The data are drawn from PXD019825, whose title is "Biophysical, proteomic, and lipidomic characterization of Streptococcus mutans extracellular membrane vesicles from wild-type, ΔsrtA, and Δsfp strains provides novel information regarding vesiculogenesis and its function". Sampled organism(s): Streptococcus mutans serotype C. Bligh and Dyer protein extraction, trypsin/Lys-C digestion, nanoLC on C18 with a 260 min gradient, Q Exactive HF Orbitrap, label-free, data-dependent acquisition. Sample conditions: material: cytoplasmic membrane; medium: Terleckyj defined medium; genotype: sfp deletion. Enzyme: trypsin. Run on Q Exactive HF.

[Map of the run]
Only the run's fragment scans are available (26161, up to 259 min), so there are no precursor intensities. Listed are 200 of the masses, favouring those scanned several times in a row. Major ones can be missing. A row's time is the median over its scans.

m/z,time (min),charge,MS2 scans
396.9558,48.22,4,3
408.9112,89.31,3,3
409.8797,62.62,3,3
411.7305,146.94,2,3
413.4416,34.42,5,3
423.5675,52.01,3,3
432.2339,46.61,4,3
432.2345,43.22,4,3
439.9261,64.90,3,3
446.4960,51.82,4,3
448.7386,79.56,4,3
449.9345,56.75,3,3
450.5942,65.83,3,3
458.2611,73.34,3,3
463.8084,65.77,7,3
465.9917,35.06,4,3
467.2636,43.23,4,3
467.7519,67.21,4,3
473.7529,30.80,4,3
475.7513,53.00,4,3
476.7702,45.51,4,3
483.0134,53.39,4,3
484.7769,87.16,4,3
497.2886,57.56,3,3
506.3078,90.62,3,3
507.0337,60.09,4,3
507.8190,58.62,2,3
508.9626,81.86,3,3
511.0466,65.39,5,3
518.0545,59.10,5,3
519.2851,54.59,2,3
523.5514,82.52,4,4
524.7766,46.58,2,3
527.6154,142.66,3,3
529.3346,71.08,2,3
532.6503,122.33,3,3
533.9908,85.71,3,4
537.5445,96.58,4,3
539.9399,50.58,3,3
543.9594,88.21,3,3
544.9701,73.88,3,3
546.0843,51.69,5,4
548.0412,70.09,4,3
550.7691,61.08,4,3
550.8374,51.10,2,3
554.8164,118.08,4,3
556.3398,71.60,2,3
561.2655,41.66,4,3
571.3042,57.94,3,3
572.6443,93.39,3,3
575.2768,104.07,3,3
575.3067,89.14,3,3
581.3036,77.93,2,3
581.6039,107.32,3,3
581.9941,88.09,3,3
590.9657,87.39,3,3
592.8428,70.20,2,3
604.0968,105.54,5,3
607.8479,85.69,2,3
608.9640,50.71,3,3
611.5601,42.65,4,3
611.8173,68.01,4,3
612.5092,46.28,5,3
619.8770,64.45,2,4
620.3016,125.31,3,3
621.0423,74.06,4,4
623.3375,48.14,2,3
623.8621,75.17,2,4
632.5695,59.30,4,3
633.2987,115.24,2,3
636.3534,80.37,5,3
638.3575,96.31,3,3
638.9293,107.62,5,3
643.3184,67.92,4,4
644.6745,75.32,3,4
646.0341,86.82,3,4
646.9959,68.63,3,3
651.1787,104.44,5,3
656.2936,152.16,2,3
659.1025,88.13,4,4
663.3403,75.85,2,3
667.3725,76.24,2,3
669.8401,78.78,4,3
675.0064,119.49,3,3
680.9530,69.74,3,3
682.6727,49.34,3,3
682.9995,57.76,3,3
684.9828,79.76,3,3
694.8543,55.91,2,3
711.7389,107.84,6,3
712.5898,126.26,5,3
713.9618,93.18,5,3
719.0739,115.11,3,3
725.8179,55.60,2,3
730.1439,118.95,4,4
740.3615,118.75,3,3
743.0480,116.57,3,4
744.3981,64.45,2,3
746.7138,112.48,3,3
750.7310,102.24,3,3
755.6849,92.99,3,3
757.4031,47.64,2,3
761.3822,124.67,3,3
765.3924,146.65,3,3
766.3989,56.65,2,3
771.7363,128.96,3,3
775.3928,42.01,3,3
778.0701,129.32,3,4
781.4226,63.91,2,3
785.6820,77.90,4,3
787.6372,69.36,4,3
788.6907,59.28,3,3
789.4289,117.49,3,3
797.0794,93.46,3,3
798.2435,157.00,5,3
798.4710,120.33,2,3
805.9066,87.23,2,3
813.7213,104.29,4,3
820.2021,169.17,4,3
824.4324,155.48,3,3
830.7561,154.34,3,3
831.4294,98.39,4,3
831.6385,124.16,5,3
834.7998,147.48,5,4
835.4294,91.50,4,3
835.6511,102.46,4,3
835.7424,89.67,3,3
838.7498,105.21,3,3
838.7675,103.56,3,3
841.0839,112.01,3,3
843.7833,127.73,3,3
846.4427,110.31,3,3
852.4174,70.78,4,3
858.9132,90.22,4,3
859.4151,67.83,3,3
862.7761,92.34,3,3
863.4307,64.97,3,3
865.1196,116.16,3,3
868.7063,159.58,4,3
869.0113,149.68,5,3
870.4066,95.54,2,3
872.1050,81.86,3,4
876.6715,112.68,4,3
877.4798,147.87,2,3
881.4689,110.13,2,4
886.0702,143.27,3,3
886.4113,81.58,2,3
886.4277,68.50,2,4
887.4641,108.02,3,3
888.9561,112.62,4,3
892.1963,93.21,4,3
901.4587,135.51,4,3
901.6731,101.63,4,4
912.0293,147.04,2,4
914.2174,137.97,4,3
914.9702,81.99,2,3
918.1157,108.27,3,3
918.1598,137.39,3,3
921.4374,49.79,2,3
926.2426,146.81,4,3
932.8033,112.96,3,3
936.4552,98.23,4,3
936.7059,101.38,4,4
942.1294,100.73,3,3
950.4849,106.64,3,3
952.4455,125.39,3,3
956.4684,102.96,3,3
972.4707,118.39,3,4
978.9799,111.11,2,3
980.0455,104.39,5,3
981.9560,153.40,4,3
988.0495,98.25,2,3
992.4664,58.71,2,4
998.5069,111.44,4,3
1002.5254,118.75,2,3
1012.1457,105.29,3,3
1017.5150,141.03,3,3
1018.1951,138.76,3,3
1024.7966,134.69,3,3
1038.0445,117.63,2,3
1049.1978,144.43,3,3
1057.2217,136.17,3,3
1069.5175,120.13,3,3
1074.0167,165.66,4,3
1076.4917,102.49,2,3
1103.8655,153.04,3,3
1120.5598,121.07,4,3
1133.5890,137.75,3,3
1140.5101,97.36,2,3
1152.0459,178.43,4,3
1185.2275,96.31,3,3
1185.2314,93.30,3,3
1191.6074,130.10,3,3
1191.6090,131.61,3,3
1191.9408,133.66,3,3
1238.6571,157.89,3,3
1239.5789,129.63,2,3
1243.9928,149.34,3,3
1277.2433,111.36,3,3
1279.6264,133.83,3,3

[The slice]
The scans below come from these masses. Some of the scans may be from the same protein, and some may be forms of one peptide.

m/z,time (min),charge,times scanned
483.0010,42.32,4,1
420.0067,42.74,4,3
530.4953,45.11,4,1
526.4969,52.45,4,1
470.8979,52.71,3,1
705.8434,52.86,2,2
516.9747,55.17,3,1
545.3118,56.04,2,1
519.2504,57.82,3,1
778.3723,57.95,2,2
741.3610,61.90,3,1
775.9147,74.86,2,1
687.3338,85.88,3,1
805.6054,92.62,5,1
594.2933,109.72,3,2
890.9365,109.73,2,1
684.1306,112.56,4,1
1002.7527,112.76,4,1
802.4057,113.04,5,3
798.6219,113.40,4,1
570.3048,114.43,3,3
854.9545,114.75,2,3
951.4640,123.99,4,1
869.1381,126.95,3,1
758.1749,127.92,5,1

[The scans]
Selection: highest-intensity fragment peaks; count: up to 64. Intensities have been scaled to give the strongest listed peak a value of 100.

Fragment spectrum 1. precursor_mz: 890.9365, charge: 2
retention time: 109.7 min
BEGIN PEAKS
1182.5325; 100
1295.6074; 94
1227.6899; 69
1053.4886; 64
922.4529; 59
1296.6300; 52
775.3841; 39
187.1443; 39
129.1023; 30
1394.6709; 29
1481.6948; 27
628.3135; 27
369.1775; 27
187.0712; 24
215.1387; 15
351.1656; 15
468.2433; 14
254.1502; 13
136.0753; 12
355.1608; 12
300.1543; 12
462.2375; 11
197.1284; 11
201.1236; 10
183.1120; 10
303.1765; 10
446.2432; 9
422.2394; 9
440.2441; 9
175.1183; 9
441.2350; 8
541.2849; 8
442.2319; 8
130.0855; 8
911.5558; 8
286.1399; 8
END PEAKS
Best hit: EGLSVLEMFFSTHGAR
How sure: 99%
Close rivals: none
From: DNA-directed RNA polymerase subunit beta' (rpoC, Q8DS47)
Fragment assignments: 175.1183: y_1, 183.1120: internal-LS-H2O, 187.0712: b_2, 201.1236: internal-LS, 300.1543: b_3, 303.1765: y_3, 369.1775: b_4-H2O, 440.2441: y_4, 468.2433: b_5-H2O, 541.2849: y_5, 628.3135: y_6, 775.3841: y_7, 922.4529: y_8, 1053.4886: y_9, 1182.5325: y_10, 1295.6074: y_11, 1394.6709: y_12, 1481.6948: y_13

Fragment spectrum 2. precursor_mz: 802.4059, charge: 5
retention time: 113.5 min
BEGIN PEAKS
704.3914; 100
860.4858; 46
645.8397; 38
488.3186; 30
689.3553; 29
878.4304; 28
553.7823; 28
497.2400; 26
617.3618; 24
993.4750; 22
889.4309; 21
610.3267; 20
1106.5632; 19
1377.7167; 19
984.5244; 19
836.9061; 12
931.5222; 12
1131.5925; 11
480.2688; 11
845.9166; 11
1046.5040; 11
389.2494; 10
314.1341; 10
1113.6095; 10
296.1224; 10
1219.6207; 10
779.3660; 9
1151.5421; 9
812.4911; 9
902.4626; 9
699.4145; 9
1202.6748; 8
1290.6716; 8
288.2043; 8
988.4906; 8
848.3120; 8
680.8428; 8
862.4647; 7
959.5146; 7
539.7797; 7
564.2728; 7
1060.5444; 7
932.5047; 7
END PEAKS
Best hit: SVRHPETGEIIASPDTLITEDMAHYIAEAGVSEVTIR
How sure: 99%
Close rivals: none
From: DNA-directed RNA polymerase subunit beta' (rpoC, Q8DS47)
Fragment assignments: 288.2043: y_2, 296.1224: internal-PDT-H2O, 314.1341: internal-PDT, 389.2494: y_3, 480.2688: b_4, 488.3186: y_4, 497.2400: b_9^2, 553.7823: b_10^2, 610.3267: b_11^2, 617.3618: y_5, 645.8397: b_12^2, 680.8428: b_13-NH3^2, 689.3553: b_13^2, 704.3914: y_6, 836.9061: b_16-H2O^2, 845.9166: b_16^2, 860.4858: y_8, 902.4626: b_17^2, 931.5222: y_9, 993.4750: b_9, 1046.5040: y_19^2, 1060.5444: y_10, 1106.5632: b_10, 1113.6095: y_11-H2O, 1131.5925: y_11, 1219.6207: b_11, 1290.6716: b_12, 1377.7167: b_13

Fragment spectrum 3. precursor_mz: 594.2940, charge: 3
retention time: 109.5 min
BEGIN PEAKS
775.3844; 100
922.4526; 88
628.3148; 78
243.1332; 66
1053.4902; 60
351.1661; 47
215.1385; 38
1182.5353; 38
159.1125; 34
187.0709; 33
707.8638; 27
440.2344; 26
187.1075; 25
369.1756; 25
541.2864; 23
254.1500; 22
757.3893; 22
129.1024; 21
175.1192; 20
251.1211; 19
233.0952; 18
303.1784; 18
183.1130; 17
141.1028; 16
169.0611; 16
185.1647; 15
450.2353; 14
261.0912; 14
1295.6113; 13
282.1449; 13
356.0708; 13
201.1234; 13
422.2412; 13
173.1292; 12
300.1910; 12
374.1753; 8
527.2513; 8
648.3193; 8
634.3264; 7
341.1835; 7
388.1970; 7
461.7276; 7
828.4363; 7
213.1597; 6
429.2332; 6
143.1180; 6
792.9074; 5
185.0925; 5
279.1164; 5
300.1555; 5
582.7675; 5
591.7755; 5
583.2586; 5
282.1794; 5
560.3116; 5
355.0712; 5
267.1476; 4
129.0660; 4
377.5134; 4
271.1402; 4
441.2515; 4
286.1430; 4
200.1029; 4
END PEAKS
The same neutral mass as scan 1, at another charge and at about the same time. The peaks in common include that scan's y_4, y_5, y_6, y_7, y_8, y_9, y_10 and y_11.
Best hit: EGLSVLEMFFSTHGAR
How sure: 99%
Close rivals: none
From: DNA-directed RNA polymerase subunit beta' (rpoC, Q8DS47)
Fragment assignments: 129.0660: internal-GA, 159.1125: internal-SV-CO, 169.0611: b_2-H2O, 173.1292: internal-LS-CO, 175.1192: y_1, 183.1130: internal-LS-H2O, 185.1647: internal-VL-CO, 187.0709: b_2, 187.1075: internal-SV, 201.1234: internal-LS, 213.1597: internal-VL, 215.1385: internal-LE-CO, 233.0952: internal-EM-CO, 243.1332: internal-LE, 251.1211: internal-MF-CO, 261.0912: internal-EM, 279.1164: internal-MF, 282.1449: b_3-H2O, 282.1794: internal-LSV-H2O, 300.1555: b_3, 300.1910: internal-LSV, 303.1784: y_3, 369.1756: b_4-H2O, 374.1753: internal-LEM, 388.1970: y_7^2, 429.2332: internal-SVLE, 440.2344: y_4, 461.7276: y_8^2, 527.2513: y_9^2, 541.2864: y_5, 582.7675: y_10-H2O^2, 583.2586: y_10-NH3^2, 591.7755: y_10^2, 628.3148: y_6, 648.3193: y_11^2, 775.3844: y_7, 922.4526: y_8, 1053.4902: y_9, 1182.5353: y_10, 1295.6113: y_11

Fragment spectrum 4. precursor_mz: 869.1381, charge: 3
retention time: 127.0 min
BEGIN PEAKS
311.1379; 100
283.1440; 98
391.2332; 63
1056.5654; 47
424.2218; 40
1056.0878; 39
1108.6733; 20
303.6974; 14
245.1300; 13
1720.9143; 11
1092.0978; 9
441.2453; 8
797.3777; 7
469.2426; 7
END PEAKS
Best hit: YFLAPGSNIQEAIKNLDLNIPFK
How sure: 60%
Close rivals: none
From: DNA-directed RNA polymerase subunit beta' (rpoC, Q8DS47), if the peptide is right
Fragment assignments: 245.1300: internal-PF, 283.1440: a_2, 311.1379: b_2, 391.2332: y_3, 424.2218: b_3, 469.2426: internal-PGSNI, 1056.0878: y_19^2, 1056.5654: y_9-NH3

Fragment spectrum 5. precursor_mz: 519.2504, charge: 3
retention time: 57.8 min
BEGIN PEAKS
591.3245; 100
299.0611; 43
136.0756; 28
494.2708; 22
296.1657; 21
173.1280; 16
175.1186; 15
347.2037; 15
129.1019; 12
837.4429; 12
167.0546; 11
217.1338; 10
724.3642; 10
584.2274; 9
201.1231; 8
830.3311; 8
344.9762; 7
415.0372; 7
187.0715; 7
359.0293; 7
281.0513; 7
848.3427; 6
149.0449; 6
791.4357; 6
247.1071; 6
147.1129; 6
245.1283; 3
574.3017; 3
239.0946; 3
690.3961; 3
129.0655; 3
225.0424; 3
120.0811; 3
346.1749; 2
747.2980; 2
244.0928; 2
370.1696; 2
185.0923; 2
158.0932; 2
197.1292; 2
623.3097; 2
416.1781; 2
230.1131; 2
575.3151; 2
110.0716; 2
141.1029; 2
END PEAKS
Best hit: GATGEGEYTVPFTAR
How sure: 99%
Close rivals: none
From: DNA-directed RNA polymerase subunit beta' (rpoC, Q8DS47)
Fragment assignments: 120.0811: imm F, 129.0655: b_2, 136.0756: imm Y, 158.0932: y_1-NH3, 173.1280: internal-TV-CO, 175.1186: y_1, 187.0715: internal-GE, 197.1292: internal-VP, 201.1231: internal-TV, 217.1338: internal-PF-CO, 230.1131: b_3, 244.0928: internal-GEG, 245.1283: internal-PF, 296.1657: y_5^2, 346.1749: internal-PFT, 347.2037: y_3, 416.1781: b_5, 494.2708: y_4, 574.3017: y_5-NH3, 584.2274: b_7-H2O, 591.3245: y_5, 690.3961: y_6, 747.2980: b_8-H2O, 791.4357: y_7, 848.3427: b_9-H2O

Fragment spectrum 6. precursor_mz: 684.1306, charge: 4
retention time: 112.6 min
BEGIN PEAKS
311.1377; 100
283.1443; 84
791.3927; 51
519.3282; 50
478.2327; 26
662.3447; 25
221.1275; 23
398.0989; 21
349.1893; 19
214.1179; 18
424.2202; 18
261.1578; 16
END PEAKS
Best hit: YFLAPGSNIQEAIKNLDLNIPFKK
How sure: 60%
Close rivals: none
From: DNA-directed RNA polymerase subunit beta' (rpoC, Q8DS47), if the peptide is right
Fragment assignments: 261.1578: internal-FL, 283.1443: a_2, 311.1377: b_2, 424.2202: b_3, 519.3282: y_4

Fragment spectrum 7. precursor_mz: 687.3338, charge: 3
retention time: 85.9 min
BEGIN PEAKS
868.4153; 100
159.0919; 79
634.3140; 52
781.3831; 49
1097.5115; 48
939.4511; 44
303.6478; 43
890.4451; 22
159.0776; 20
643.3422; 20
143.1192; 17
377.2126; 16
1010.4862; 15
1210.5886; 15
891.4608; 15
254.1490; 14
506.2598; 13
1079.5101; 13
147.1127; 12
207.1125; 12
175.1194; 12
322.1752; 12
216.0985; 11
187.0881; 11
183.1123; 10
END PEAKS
Best hit: ASLETNSFLSAASFQETTR
How sure: 99%
Close rivals: none
From: DNA-directed RNA polymerase subunit beta' (rpoC, Q8DS47)
Fragment assignments: 159.0776: b_2, 175.1194: y_1, 216.0985: internal-TN, 254.1490: b_3-H2O, 377.2126: y_3, 506.2598: y_4, 634.3140: y_5, 781.3831: y_6, 868.4153: y_7, 939.4511: y_8, 1010.4862: y_9, 1079.5101: y_10-H2O, 1097.5115: y_10, 1210.5886: y_11

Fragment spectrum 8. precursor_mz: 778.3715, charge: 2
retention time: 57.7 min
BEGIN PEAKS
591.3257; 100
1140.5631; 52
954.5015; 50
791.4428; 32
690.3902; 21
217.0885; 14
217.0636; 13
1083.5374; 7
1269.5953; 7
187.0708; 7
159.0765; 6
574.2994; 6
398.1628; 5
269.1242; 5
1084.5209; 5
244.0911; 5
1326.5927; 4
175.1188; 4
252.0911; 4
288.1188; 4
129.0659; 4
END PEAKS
Same neutral mass as scan 5, in a different charge state and at about the same time. Recurring here: scan 5's b_2, y_1, y_5, y_6 and y_7.
Best hit: GATGEGEYTVPFTAR
How sure: 99%
Close rivals: none
From: DNA-directed RNA polymerase subunit beta' (rpoC, Q8DS47)
Fragment assignments: 129.0659: b_2, 159.0765: internal-TG, 175.1188: y_1, 187.0708: internal-GE, 244.0911: internal-GEG, 269.1242: b_4-H2O, 288.1188: internal-TGE, 398.1628: b_5-H2O, 574.2994: y_5-NH3, 591.3257: y_5, 690.3902: y_6, 791.4428: y_7, 954.5015: y_8, 1083.5374: y_9, 1140.5631: y_10, 1269.5953: y_11

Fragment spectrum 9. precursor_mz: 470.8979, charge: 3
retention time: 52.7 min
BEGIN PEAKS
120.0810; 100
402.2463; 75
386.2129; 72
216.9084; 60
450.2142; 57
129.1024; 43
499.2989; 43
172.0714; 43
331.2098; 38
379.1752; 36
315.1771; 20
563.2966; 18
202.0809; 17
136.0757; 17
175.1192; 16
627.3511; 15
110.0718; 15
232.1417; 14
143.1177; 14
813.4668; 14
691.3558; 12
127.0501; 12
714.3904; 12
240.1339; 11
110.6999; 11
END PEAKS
Best hit: GNISNFSQLAGM(ox)R
How sure: 99%
Close rivals: none
From: DNA-directed RNA polymerase subunit beta' (rpoC, Q8DS47)
Fragment assignments: 120.0810: imm F, 172.0714: b_2, 175.1192: y_1, 315.1771: y_3-CH4SO, 379.1752: y_3, 386.2129: y_4-CH4SO, 450.2142: y_4, 499.2989: y_5-CH4SO, 563.2966: y_5, 691.3558: y_6, 714.3904: y_7-CH4SO

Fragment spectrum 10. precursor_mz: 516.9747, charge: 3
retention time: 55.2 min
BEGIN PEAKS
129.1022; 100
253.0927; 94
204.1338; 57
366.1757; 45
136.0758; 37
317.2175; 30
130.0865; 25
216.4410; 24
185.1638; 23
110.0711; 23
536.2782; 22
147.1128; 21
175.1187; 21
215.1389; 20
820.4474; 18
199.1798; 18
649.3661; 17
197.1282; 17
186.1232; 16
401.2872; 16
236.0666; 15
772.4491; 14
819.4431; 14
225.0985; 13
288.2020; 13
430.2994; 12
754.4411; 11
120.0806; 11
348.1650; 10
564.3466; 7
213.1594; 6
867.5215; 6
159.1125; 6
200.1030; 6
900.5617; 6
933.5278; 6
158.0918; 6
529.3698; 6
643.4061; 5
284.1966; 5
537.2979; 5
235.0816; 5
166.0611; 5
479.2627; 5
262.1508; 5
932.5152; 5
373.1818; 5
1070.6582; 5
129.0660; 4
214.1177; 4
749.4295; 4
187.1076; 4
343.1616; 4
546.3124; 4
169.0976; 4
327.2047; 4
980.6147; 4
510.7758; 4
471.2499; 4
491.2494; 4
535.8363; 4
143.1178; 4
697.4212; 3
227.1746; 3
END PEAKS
Best hit: DHLLGLKENVIIGK
How sure: 99%
Close rivals: none
From: DNA-directed RNA polymerase subunit beta' (rpoC, Q8DS47)
Fragment assignments: 110.0711: imm H, 129.1022: y_1-H2O, 130.0865: y_1-NH3, 147.1128: y_1, 159.1125: y_3^2, 185.1638: internal-VI-CO, 186.1232: y_2-H2O, 187.1076: y_2-NH3, 199.1798: internal-LL-CO, 204.1338: y_2, 213.1594: internal-VI, 214.1177: internal-NV, 225.0985: a_2, 227.1746: internal-LL, 235.0816: b_2-H2O, 253.0927: b_2, 284.1966: internal-LLG, 317.2175: y_3, 327.2047: internal-NVI, 343.1616: internal-ENV, 348.1650: b_3-H2O, 366.1757: b_3, 430.2994: y_4, 479.2627: b_4, 510.7758: b_9^2, 529.3698: y_5, 535.8363: y_10^2, 536.2782: b_5, 643.4061: y_6, 649.3661: b_6, 754.4411: y_7-H2O, 772.4491: y_7, 900.5617: y_8, 1070.6582: y_10

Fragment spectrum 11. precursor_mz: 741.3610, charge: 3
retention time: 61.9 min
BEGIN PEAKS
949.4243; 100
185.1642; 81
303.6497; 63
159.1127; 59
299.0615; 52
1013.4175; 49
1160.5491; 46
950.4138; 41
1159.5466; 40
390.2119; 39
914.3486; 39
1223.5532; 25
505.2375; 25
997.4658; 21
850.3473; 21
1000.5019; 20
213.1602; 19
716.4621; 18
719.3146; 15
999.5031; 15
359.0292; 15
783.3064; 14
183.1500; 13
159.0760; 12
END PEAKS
Best hit: LVETQDAKNPIVMMM(ox)DSGAR
How sure: 50%
Close rivals: LVETQDAKNPIVMM(ox)MDSGAR, probability 40%
Positional isomers that this scan does not fully resolve.
From: DNA-directed RNA polymerase subunit beta' (rpoC, Q8DS47)
Fragment assignments (top candidate): 185.1642: a_2, 213.1602: b_2, 390.2119: y_4, 505.2375: y_5, 719.3146: y_7-CH4SO, 783.3064: y_7, 850.3473: y_8-CH4SO, 914.3486: y_8, 949.4243: y_9-CH4SO, 999.5031: b_9, 1013.4175: y_9, 1223.5532: y_11

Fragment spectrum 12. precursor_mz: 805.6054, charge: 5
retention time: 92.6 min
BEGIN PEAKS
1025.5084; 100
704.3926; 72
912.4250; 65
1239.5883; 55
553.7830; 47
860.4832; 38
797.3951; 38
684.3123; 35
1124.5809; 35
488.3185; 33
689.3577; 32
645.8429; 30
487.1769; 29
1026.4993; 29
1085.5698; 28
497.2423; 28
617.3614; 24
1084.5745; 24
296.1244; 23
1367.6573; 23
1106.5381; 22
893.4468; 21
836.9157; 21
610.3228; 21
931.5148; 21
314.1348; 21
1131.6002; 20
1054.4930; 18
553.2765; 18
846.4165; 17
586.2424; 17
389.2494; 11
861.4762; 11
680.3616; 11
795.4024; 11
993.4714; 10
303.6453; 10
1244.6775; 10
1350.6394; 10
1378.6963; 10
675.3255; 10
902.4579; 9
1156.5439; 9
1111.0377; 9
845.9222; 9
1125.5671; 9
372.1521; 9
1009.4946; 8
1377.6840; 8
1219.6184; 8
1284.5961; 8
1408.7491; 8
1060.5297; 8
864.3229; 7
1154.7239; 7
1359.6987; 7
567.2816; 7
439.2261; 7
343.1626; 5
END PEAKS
Against scan 2, this peptide measures about 16.00 Da heavier. Shared peaks include scan 2's b_17^2, y_3, y_4, y_5, y_6, y_8, y_9 and y_11. Shifted by that mass, divided by the ion's charge: that scan's y_19^2 to 1054.4930.
Best hit: SVRHPETGEIIASPDTLITEDM(ox)AHYIAEAGVSEVTIR
How sure: 90%
Close rivals: none
From: DNA-directed RNA polymerase subunit beta' (rpoC, Q8DS47)
Fragment assignments: 296.1244: internal-PDT-H2O, 314.1348: internal-PDT, 389.2494: y_3, 488.3185: y_4, 497.2423: b_9^2, 553.7830: b_10^2, 610.3228: b_11^2, 617.3614: y_5, 645.8429: b_12^2, 680.3616: b_13-H2O^2, 689.3577: b_13^2, 704.3926: y_6, 795.4024: b_15^2, 836.9157: b_16-H2O^2, 845.9222: b_16^2, 846.4165: b_8-H2O, 860.4832: y_8, 893.4468: b_17-H2O^2, 902.4579: b_17^2, 931.5148: y_9, 993.4714: b_9, 1054.4930: y_19^2, 1106.5381: b_10, 1111.0377: y_20^2, 1131.6002: y_11, 1244.6775: y_12, 1359.6987: b_13-H2O, 1367.6573: y_25^2

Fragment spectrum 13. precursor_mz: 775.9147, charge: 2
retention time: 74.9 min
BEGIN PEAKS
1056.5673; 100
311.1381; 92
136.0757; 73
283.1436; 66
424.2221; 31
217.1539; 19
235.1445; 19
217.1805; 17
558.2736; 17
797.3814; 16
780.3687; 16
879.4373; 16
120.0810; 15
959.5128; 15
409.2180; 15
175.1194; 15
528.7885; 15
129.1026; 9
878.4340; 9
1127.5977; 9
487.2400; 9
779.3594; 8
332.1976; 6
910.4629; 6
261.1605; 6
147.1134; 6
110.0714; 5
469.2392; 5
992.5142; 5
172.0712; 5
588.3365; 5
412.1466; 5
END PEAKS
Best hit: YFLAPGSNIQEAIK
How sure: 90%
Close rivals: none
From: DNA-directed RNA polymerase subunit beta' (rpoC, Q8DS47)
Fragment assignments: 120.0810: imm F, 129.1026: y_1-H2O, 136.0757: imm Y, 147.1134: y_1, 261.1605: internal-FL, 283.1436: a_2, 311.1381: b_2, 332.1976: internal-FLA, 424.2221: b_3, 469.2392: internal-PGSNI, 528.7885: y_10^2, 588.3365: y_5, 959.5128: y_9, 1056.5673: y_10, 1127.5977: y_11

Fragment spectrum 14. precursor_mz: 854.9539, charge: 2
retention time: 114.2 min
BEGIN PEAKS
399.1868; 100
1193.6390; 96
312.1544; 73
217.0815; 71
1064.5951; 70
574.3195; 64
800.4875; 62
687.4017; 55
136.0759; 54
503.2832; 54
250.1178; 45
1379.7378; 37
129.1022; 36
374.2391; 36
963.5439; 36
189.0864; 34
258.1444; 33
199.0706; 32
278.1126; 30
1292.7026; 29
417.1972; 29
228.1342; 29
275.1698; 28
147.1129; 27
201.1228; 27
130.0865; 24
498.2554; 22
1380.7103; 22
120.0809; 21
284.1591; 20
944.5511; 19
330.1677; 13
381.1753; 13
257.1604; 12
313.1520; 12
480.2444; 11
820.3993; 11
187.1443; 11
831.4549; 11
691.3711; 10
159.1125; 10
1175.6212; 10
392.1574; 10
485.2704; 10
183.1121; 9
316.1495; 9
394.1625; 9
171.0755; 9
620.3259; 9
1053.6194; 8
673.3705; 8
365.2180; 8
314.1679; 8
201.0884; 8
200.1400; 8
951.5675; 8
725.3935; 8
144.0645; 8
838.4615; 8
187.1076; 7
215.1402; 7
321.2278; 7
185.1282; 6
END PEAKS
Best hit: DTLSVETYLLAEVQK
How sure: 99%
Close rivals: none
From: DNA-directed RNA polymerase subunit beta' (rpoC, Q8DS47)
Fragment assignments: 129.1022: y_1-H2O, 130.0865: y_1-NH3, 136.0759: imm Y, 147.1129: y_1, 159.1125: internal-SV-CO, 183.1121: internal-LS-H2O, 185.1282: internal-LA, 187.1076: internal-SV, 187.1443: internal-TL-CO, 189.0864: a_2, 199.0706: b_2-H2O, 200.1400: internal-VQ-CO, 201.0884: internal-AE, 201.1228: internal-LS, 215.1402: internal-TL, 217.0815: b_2, 228.1342: internal-VQ, 257.1604: y_2-H2O, 258.1444: y_2-NH3, 275.1698: y_2, 312.1544: b_3-H2O, 314.1679: internal-LAE, 316.1495: internal-SVE, 330.1677: b_3, 374.2391: y_3, 394.1625: internal-ETY, 399.1868: b_4-H2O, 417.1972: b_4, 485.2704: y_4-H2O, 498.2554: b_5-H2O, 503.2832: y_4, 574.3195: y_5, 687.4017: y_6, 800.4875: y_7, 963.5439: y_8, 1064.5951: y_9, 1175.6212: y_10-H2O, 1193.6390: y_10, 1292.7026: y_11, 1379.7378: y_12

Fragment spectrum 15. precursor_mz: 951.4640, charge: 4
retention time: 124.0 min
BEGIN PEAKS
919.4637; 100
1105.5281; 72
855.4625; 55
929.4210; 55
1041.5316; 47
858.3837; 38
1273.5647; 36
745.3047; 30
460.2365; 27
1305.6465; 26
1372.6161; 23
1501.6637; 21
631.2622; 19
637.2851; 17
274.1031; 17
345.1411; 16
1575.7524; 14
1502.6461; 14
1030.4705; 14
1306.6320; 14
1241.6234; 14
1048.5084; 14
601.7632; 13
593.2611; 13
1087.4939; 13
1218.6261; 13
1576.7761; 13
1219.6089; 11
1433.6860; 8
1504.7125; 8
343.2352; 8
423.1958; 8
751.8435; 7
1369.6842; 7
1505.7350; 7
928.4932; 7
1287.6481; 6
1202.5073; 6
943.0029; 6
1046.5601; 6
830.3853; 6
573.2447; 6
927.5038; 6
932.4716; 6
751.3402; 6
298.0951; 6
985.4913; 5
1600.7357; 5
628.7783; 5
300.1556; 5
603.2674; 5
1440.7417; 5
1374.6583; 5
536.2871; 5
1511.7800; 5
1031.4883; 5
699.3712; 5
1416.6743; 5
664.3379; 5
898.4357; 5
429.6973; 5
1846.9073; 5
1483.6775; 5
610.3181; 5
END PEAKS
Best hit: HC(cam)YGINLATGDAVEVGEAVGTIAAQSIGEPGTQLTM(ox)R
How sure: 99%
Close rivals: none
From: DNA-directed RNA polymerase subunit beta' (rpoC, Q8DS47)
Fragment assignments: 274.1031: internal-TGD, 298.0951: b_2, 300.1556: internal-AVE, 345.1411: internal-ATGD, 423.1958: y_3, 429.6973: b_7^2, 460.2365: y_8^2, 536.2871: y_4, 593.2611: b_11-NH3^2, 601.7632: b_11^2, 603.2674: a_5, 628.7783: b_12-NH3^2, 631.2622: b_5, 637.2851: b_12^2, 664.3379: y_5, 745.3047: b_6, 751.3402: b_14^2, 751.8435: b_14^2 M+1, 855.4625: y_8-CH4SO, 858.3837: b_7, 919.4637: y_8, 929.4210: b_8, 1030.4705: b_9, 1031.4883: y_9-NH3, 1041.5316: y_10-CH4SO, 1048.5084: y_9, 1087.4939: b_10, 1105.5281: y_10, 1202.5073: b_11, 1218.6261: y_11, 1273.5647: b_12, 1287.6481: y_12-H2O, 1305.6465: y_12, 1369.6842: b_28-NH3^2, 1372.6161: b_13, 1416.6743: y_13-NH3, 1433.6860: y_13, 1440.7417: y_14-CH4SO, 1483.6775: b_14-H2O, 1501.6637: b_14, 1504.7125: y_14, 1511.7800: y_15-CH4SO, 1575.7524: y_15, 1600.7357: b_15, 1846.9073: y_18

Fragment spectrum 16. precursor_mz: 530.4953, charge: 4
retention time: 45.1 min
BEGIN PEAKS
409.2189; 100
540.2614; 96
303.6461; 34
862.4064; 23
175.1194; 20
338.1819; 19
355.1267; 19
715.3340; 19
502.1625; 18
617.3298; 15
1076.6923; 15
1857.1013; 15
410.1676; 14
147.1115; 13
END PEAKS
Best hit: EGEGM(ox)VFKDRDEAVMAYR
How sure: 60%
Close rivals: none
From: DNA-directed RNA polymerase subunit beta' (rpoC, Q8DS47), if the peptide is right
Fragment assignments: 175.1194: y_1, 338.1819: y_2, 355.1267: b_4-H2O, 409.2189: y_3, 502.1625: b_5-H2O, 540.2614: y_4

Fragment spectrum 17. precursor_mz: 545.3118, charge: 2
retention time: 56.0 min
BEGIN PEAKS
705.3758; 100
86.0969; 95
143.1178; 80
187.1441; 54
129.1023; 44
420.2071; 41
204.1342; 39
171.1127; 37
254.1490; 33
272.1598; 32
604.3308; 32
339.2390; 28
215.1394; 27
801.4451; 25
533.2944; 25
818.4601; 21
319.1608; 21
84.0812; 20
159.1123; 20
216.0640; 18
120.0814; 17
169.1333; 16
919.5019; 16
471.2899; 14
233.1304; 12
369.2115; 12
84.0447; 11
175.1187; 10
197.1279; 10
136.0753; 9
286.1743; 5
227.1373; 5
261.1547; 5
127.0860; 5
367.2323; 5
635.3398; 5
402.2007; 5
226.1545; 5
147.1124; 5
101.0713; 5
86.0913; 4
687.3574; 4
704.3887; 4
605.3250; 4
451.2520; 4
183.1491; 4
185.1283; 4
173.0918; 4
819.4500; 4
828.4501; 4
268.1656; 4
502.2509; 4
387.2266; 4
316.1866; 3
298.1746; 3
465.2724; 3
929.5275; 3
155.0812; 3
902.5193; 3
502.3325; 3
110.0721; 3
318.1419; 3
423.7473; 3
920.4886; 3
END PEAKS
Best hit: GLTITAITDGK
How sure: 99%
Close rivals: none
From: DNA-directed RNA polymerase subunit beta' (rpoC, Q8DS47)
Fragment assignments: 84.0812: imm K-NH3, 86.0969: imm L/I, 129.1023: y_1-H2O, 143.1178: a_2, 147.1124: y_1, 155.0812: internal-TA-H2O, 171.1127: b_2, 173.0918: internal-TA, 185.1283: internal-AI, 187.1441: internal-LT-CO, 197.1279: internal-LT-H2O, 204.1342: y_2, 215.1394: internal-LT, 254.1490: b_3-H2O, 268.1656: internal-ITA-H2O, 272.1598: b_3, 286.1743: internal-ITA, 298.1746: internal-TIT-H2O, 316.1866: internal-TIT, 319.1608: y_3, 367.2323: b_4-H2O, 402.2007: y_4-H2O, 420.2071: y_4, 451.2520: y_9-H2O^2, 533.2944: y_5, 604.3308: y_6, 705.3758: y_7, 818.4601: y_8, 919.5019: y_9

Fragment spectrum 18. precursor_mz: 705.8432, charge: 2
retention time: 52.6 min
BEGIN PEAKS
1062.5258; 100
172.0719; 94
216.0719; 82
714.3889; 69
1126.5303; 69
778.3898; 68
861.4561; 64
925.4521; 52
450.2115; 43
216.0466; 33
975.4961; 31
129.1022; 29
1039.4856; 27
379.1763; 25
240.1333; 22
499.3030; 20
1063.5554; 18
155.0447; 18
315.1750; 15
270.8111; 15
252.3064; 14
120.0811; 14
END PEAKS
The same neutral mass as scan 9, at another charge and at about the same time. The peaks in common include that scan's b_2, y_3 and y_4.
Best hit: GNISNFSQLAGM(ox)R
How sure: 99%
Close rivals: none
From: DNA-directed RNA polymerase subunit beta' (rpoC, Q8DS47)
Fragment assignments: 120.0811: imm F, 155.0447: b_2-NH3, 172.0719: b_2, 315.1750: y_3-CH4SO, 379.1763: y_3, 450.2115: y_4, 714.3889: y_7-CH4SO, 778.3898: y_7, 861.4561: y_8-CH4SO, 925.4521: y_8, 975.4961: y_9-CH4SO, 1039.4856: y_9, 1062.5258: y_10-CH4SO, 1126.5303: y_10

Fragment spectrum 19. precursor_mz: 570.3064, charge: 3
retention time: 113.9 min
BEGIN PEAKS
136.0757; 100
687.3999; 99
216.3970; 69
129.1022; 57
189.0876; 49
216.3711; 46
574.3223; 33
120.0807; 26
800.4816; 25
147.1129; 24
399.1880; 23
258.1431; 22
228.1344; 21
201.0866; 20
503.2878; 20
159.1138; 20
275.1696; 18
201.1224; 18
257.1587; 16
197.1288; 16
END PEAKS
Same neutral mass as scan 14, in a different charge state and at about the same time. The peaks in common include that scan's y_1, y_2, y_4, y_5, y_6 and y_7.
Best hit: DTLSVETYLLAEVQK
How sure: 90%
Close rivals: none
From: DNA-directed RNA polymerase subunit beta' (rpoC, Q8DS47)
Fragment assignments: 129.1022: y_1-H2O, 136.0757: imm Y, 147.1129: y_1, 189.0876: a_2, 201.0866: internal-AE, 201.1224: internal-LS, 228.1344: internal-VQ, 257.1587: y_2-H2O, 258.1431: y_2-NH3, 275.1696: y_2, 399.1880: b_4-H2O, 503.2878: y_4, 574.3223: y_5, 687.3999: y_6, 800.4816: y_7

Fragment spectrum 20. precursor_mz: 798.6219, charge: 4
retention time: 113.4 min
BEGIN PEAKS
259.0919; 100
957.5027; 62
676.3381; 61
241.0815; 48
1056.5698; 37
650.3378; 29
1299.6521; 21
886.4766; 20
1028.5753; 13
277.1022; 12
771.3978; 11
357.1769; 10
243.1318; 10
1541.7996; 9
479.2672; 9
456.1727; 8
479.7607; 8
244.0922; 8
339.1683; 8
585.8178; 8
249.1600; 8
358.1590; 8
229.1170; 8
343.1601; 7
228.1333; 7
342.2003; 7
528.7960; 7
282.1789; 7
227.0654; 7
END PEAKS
Best hit: YRNLEPLAVNEIEVIEDSEEQEDTVEE
How sure: 90%
Close rivals: none
From: DNA-directed RNA polymerase subunit beta' (rpoC, Q8DS47)
Fragment assignments: 228.1333: internal-NL, 229.1170: internal-EV, 243.1318: internal-LE, 244.0922: internal-NE, 259.0919: y_2-H2O, 277.1022: y_2, 282.1789: internal-PLA, 339.1683: internal-NLE-H2O, 342.2003: internal-IEV, 343.1601: internal-VNE, 357.1769: internal-NLE, 358.1590: y_3-H2O, 479.2672: b_8^2, 528.7960: b_9^2, 585.8178: b_10^2, 650.3378: b_11^2, 676.3381: b_5, 771.3978: b_13^2, 886.4766: b_7, 957.5027: b_8, 1056.5698: b_9, 1299.6521: b_11, 1541.7996: b_13

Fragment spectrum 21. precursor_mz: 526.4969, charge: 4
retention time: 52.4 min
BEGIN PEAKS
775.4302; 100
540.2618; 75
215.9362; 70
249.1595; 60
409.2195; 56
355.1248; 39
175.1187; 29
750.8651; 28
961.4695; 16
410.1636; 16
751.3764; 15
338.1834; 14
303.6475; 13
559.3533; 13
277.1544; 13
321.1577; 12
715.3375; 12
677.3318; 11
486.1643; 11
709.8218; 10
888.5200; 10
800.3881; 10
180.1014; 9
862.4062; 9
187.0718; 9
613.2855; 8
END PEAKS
Best hit: EGEGMVFKDRDEAVMAYR
How sure: 99%
Close rivals: none
From: DNA-directed RNA polymerase subunit beta' (rpoC, Q8DS47)
Fragment assignments: 175.1187: y_1, 187.0718: b_2, 321.1577: y_2-NH3, 338.1834: y_2, 355.1248: b_4-H2O, 409.2195: y_3, 486.1643: b_5-H2O, 540.2618: y_4, 613.2855: y_10^2, 677.3318: y_11^2, 750.8651: y_12^2

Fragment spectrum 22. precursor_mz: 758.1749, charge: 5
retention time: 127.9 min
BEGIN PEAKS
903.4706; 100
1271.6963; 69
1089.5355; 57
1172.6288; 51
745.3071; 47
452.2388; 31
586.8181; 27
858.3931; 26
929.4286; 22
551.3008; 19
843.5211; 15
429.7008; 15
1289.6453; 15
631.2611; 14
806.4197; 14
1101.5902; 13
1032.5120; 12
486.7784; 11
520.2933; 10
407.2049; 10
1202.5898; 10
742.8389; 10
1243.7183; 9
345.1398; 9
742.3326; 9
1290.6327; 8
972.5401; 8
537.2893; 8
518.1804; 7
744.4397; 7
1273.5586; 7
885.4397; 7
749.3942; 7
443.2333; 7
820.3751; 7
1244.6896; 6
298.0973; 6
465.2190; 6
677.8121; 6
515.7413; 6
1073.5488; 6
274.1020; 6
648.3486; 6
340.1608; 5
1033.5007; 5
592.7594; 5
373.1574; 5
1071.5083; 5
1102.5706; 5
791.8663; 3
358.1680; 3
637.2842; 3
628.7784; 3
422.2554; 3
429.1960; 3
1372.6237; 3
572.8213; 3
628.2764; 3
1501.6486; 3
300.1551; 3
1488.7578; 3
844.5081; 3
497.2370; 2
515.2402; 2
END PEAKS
Against scan 15, this peptide measures about 15.99 Da lighter. The peaks in common include that scan's b_5, b_6, b_7, b_7^2, b_8, b_12, b_12^2 and b_13. Moved by the same mass, divided by the ion's charge: that scan's y_3 to 407.2049, y_4 to 520.2933, y_5 to 648.3486, y_8 to 903.4706, y_8^2 to 452.2388.
Best hit: HC(cam)YGINLATGDAVEVGEAVGTIAAQSIGEPGTQLTMR
How sure: 99%
Close rivals: none
From: DNA-directed RNA polymerase subunit beta' (rpoC, Q8DS47)
Fragment assignments: 274.1020: internal-TGD, 298.0973: b_2, 300.1551: internal-AVE, 345.1398: internal-ATGD, 373.1574: b_6^2, 407.2049: y_3, 429.7008: b_7^2, 443.2333: y_8-H2O^2, 452.2388: y_8^2, 465.2190: b_8^2, 515.7413: b_9^2, 518.1804: b_4, 520.2933: y_4, 592.7594: b_11-H2O^2, 628.2764: b_12-H2O^2, 628.7784: b_12-NH3^2, 631.2611: b_5, 637.2842: b_12^2, 648.3486: y_5, 677.8121: b_13-H2O^2, 742.3326: b_14-H2O^2, 742.8389: b_14-H2O^2 M+1, 745.3071: b_6, 749.3942: y_6, 791.8663: b_15-H2O^2, 806.4197: y_7, 820.3751: b_16-H2O^2, 858.3931: b_7, 903.4706: y_8, 929.4286: b_8, 1032.5120: y_9, 1089.5355: y_10, 1273.5586: b_12, 1289.6453: y_12, 1372.6237: b_13, 1488.7578: y_14
Probable second peptide in the scan: FRLVEVVEEAVII (2+, m/z 758.44): 744.4397: b_6, 1101.5902: b_9, 1172.6288: b_10, 1271.6963: b_11

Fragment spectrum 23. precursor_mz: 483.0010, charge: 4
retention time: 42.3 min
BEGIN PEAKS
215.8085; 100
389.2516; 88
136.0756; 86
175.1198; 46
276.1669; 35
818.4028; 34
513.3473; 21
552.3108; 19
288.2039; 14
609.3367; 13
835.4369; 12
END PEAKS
Best hit: KGMTDTALKTADSGYLTR
How sure: 90%
Close rivals: none
From: DNA-directed RNA polymerase subunit beta' (rpoC, Q8DS47)
Fragment assignments: 136.0756: imm Y, 175.1198: y_1, 276.1669: y_2, 389.2516: y_3, 552.3108: y_4, 609.3367: y_5, 818.4028: b_8

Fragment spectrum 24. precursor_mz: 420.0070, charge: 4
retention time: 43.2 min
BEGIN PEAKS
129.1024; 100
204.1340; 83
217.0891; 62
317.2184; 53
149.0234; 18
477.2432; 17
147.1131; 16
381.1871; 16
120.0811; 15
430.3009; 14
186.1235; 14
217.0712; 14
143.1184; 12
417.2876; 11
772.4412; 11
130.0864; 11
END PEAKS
Relative to scan 10, this peptide measures about 128.10 Da heavier. The peaks in common include scan 10's y_1, y_2, y_3 and y_4. Shifted by that mass: scan 10's b_2 to 381.1871 (b_3 here).
Best hit: KDHLLGLKENVIIGK
How sure: 90%
Close rivals: none
From: DNA-directed RNA polymerase subunit beta' (rpoC, Q8DS47)
Fragment assignments: 129.1024: y_1-H2O, 130.0864: y_1-NH3, 147.1131: y_1, 186.1235: y_2-H2O, 204.1340: y_2, 317.2184: y_3, 381.1871: b_3, 430.3009: y_4, 477.2432: b_4-NH3

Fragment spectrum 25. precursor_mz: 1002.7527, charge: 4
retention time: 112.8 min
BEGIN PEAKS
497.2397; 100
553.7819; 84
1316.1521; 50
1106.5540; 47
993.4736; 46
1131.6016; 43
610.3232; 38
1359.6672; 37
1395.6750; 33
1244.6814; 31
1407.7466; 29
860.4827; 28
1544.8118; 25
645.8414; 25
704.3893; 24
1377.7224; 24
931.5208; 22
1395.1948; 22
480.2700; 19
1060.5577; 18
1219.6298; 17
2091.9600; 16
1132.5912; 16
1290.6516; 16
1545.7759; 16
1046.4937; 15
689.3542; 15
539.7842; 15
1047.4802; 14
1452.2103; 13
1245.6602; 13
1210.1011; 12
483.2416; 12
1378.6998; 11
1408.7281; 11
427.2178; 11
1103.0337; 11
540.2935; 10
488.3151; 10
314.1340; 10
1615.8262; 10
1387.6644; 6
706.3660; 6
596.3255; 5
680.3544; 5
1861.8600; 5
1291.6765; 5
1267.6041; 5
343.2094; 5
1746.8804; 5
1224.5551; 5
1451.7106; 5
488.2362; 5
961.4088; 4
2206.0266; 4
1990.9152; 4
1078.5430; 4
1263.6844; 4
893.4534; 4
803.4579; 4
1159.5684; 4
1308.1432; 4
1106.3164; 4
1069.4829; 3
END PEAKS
The same neutral mass as scan 2, at another charge. Shared peaks include that scan's b_13^2, y_4, y_6, y_8, y_9, y_10, y_11 and y_19^2.
Best hit: SVRHPETGEIIASPDTLITEDMAHYIAEAGVSEVTIR
How sure: 99%
Close rivals: none
From: DNA-directed RNA polymerase subunit beta' (rpoC, Q8DS47)
Fragment assignments: 314.1340: internal-PDT, 343.2094: b_3, 427.2178: internal-PDTL, 480.2700: b_4, 488.2362: b_9-H2O^2, 488.3151: y_4, 497.2397: b_9^2, 553.7819: b_10^2, 610.3232: b_11^2, 645.8414: b_12^2, 680.3544: b_13-H2O^2, 689.3542: b_13^2, 704.3893: y_6, 706.3660: b_6, 803.4579: y_7, 860.4827: y_8, 893.4534: b_17-H2O^2, 931.5208: y_9, 993.4736: b_9, 1046.4937: y_19^2, 1060.5577: y_10, 1103.0337: y_20^2, 1106.5540: b_10, 1131.6016: y_11, 1159.5684: y_21^2, 1210.1011: y_22^2, 1219.6298: b_11, 1244.6814: y_12, 1267.6041: y_23^2, 1316.1521: y_24^2, 1359.6672: y_25^2, 1377.7224: b_13, 1395.1948: y_26^2, 1407.7466: y_13, 1451.7106: y_27^2, 1452.2103: y_27^2 M+1, 1544.8118: y_14, 1615.8262: y_15, 1746.8804: y_16, 1990.9152: y_18, 2091.9600: y_19

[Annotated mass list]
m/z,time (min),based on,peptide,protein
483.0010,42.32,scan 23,KGMTDTALKTADSGYLTR,rpoC
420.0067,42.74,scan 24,KDHLLGLKENVIIGK,rpoC
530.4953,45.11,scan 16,EGEGM(ox)VFKDRDEAVMAYR (uncertain),"rpoC, if the peptide is right"
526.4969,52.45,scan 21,EGEGMVFKDRDEAVMAYR,rpoC
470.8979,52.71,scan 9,GNISNFSQLAGM(ox)R,rpoC
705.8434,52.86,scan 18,GNISNFSQLAGM(ox)R,rpoC
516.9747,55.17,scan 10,DHLLGLKENVIIGK,rpoC
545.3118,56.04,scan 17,GLTITAITDGK,rpoC
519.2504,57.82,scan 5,GATGEGEYTVPFTAR,rpoC
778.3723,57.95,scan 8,GATGEGEYTVPFTAR,rpoC
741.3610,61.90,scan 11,LVETQDAKNPIVMMM(ox)DSGAR (site uncertain),rpoC
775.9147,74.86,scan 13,YFLAPGSNIQEAIK,rpoC
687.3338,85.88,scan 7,ASLETNSFLSAASFQETTR,rpoC
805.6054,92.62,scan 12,SVRHPETGEIIASPDTLITEDM(ox)AHYIAEAGVSEVTIR,rpoC
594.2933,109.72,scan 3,EGLSVLEMFFSTHGAR,rpoC
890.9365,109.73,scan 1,EGLSVLEMFFSTHGAR,rpoC
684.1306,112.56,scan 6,YFLAPGSNIQEAIKNLDLNIPFKK (uncertain),"rpoC, if the peptide is right"
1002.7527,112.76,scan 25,SVRHPETGEIIASPDTLITEDMAHYIAEAGVSEVTIR,rpoC
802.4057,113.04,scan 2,SVRHPETGEIIASPDTLITEDMAHYIAEAGVSEVTIR,rpoC
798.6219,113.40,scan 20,YRNLEPLAVNEIEVIEDSEEQEDTVEE,rpoC
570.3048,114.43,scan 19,DTLSVETYLLAEVQK,rpoC
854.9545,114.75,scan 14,DTLSVETYLLAEVQK,rpoC
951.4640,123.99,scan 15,HC(cam)YGINLATGDAVEVGEAVGTIAAQSIGEPGTQLTM(ox)R,rpoC
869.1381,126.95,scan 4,YFLAPGSNIQEAIKNLDLNIPFK (uncertain),"rpoC, if the peptide is right"
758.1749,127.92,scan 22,HC(cam)YGINLATGDAVEVGEAVGTIAAQSIGEPGTQLTMR,rpoC

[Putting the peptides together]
- Scans 1, 2, 3, 5, 7, 8, 9, 10, 11, 12, 13, 14, 15, 17, 18, 19, 20, 21, 22, 23, 24 and 25: 15 peptides of DNA-directed RNA polymerase subunit beta' (rpoC, Q8DS47). These scans cover residues 511-528, 595-608, 717-749, 770-803, 824-834, 852-888, 902-938, 998-1012, 1042-1056, 1129-1147, 1158-1172 and 1183-1209 of its 1209 residues. Scans 4, 6 and 16 may belong here too.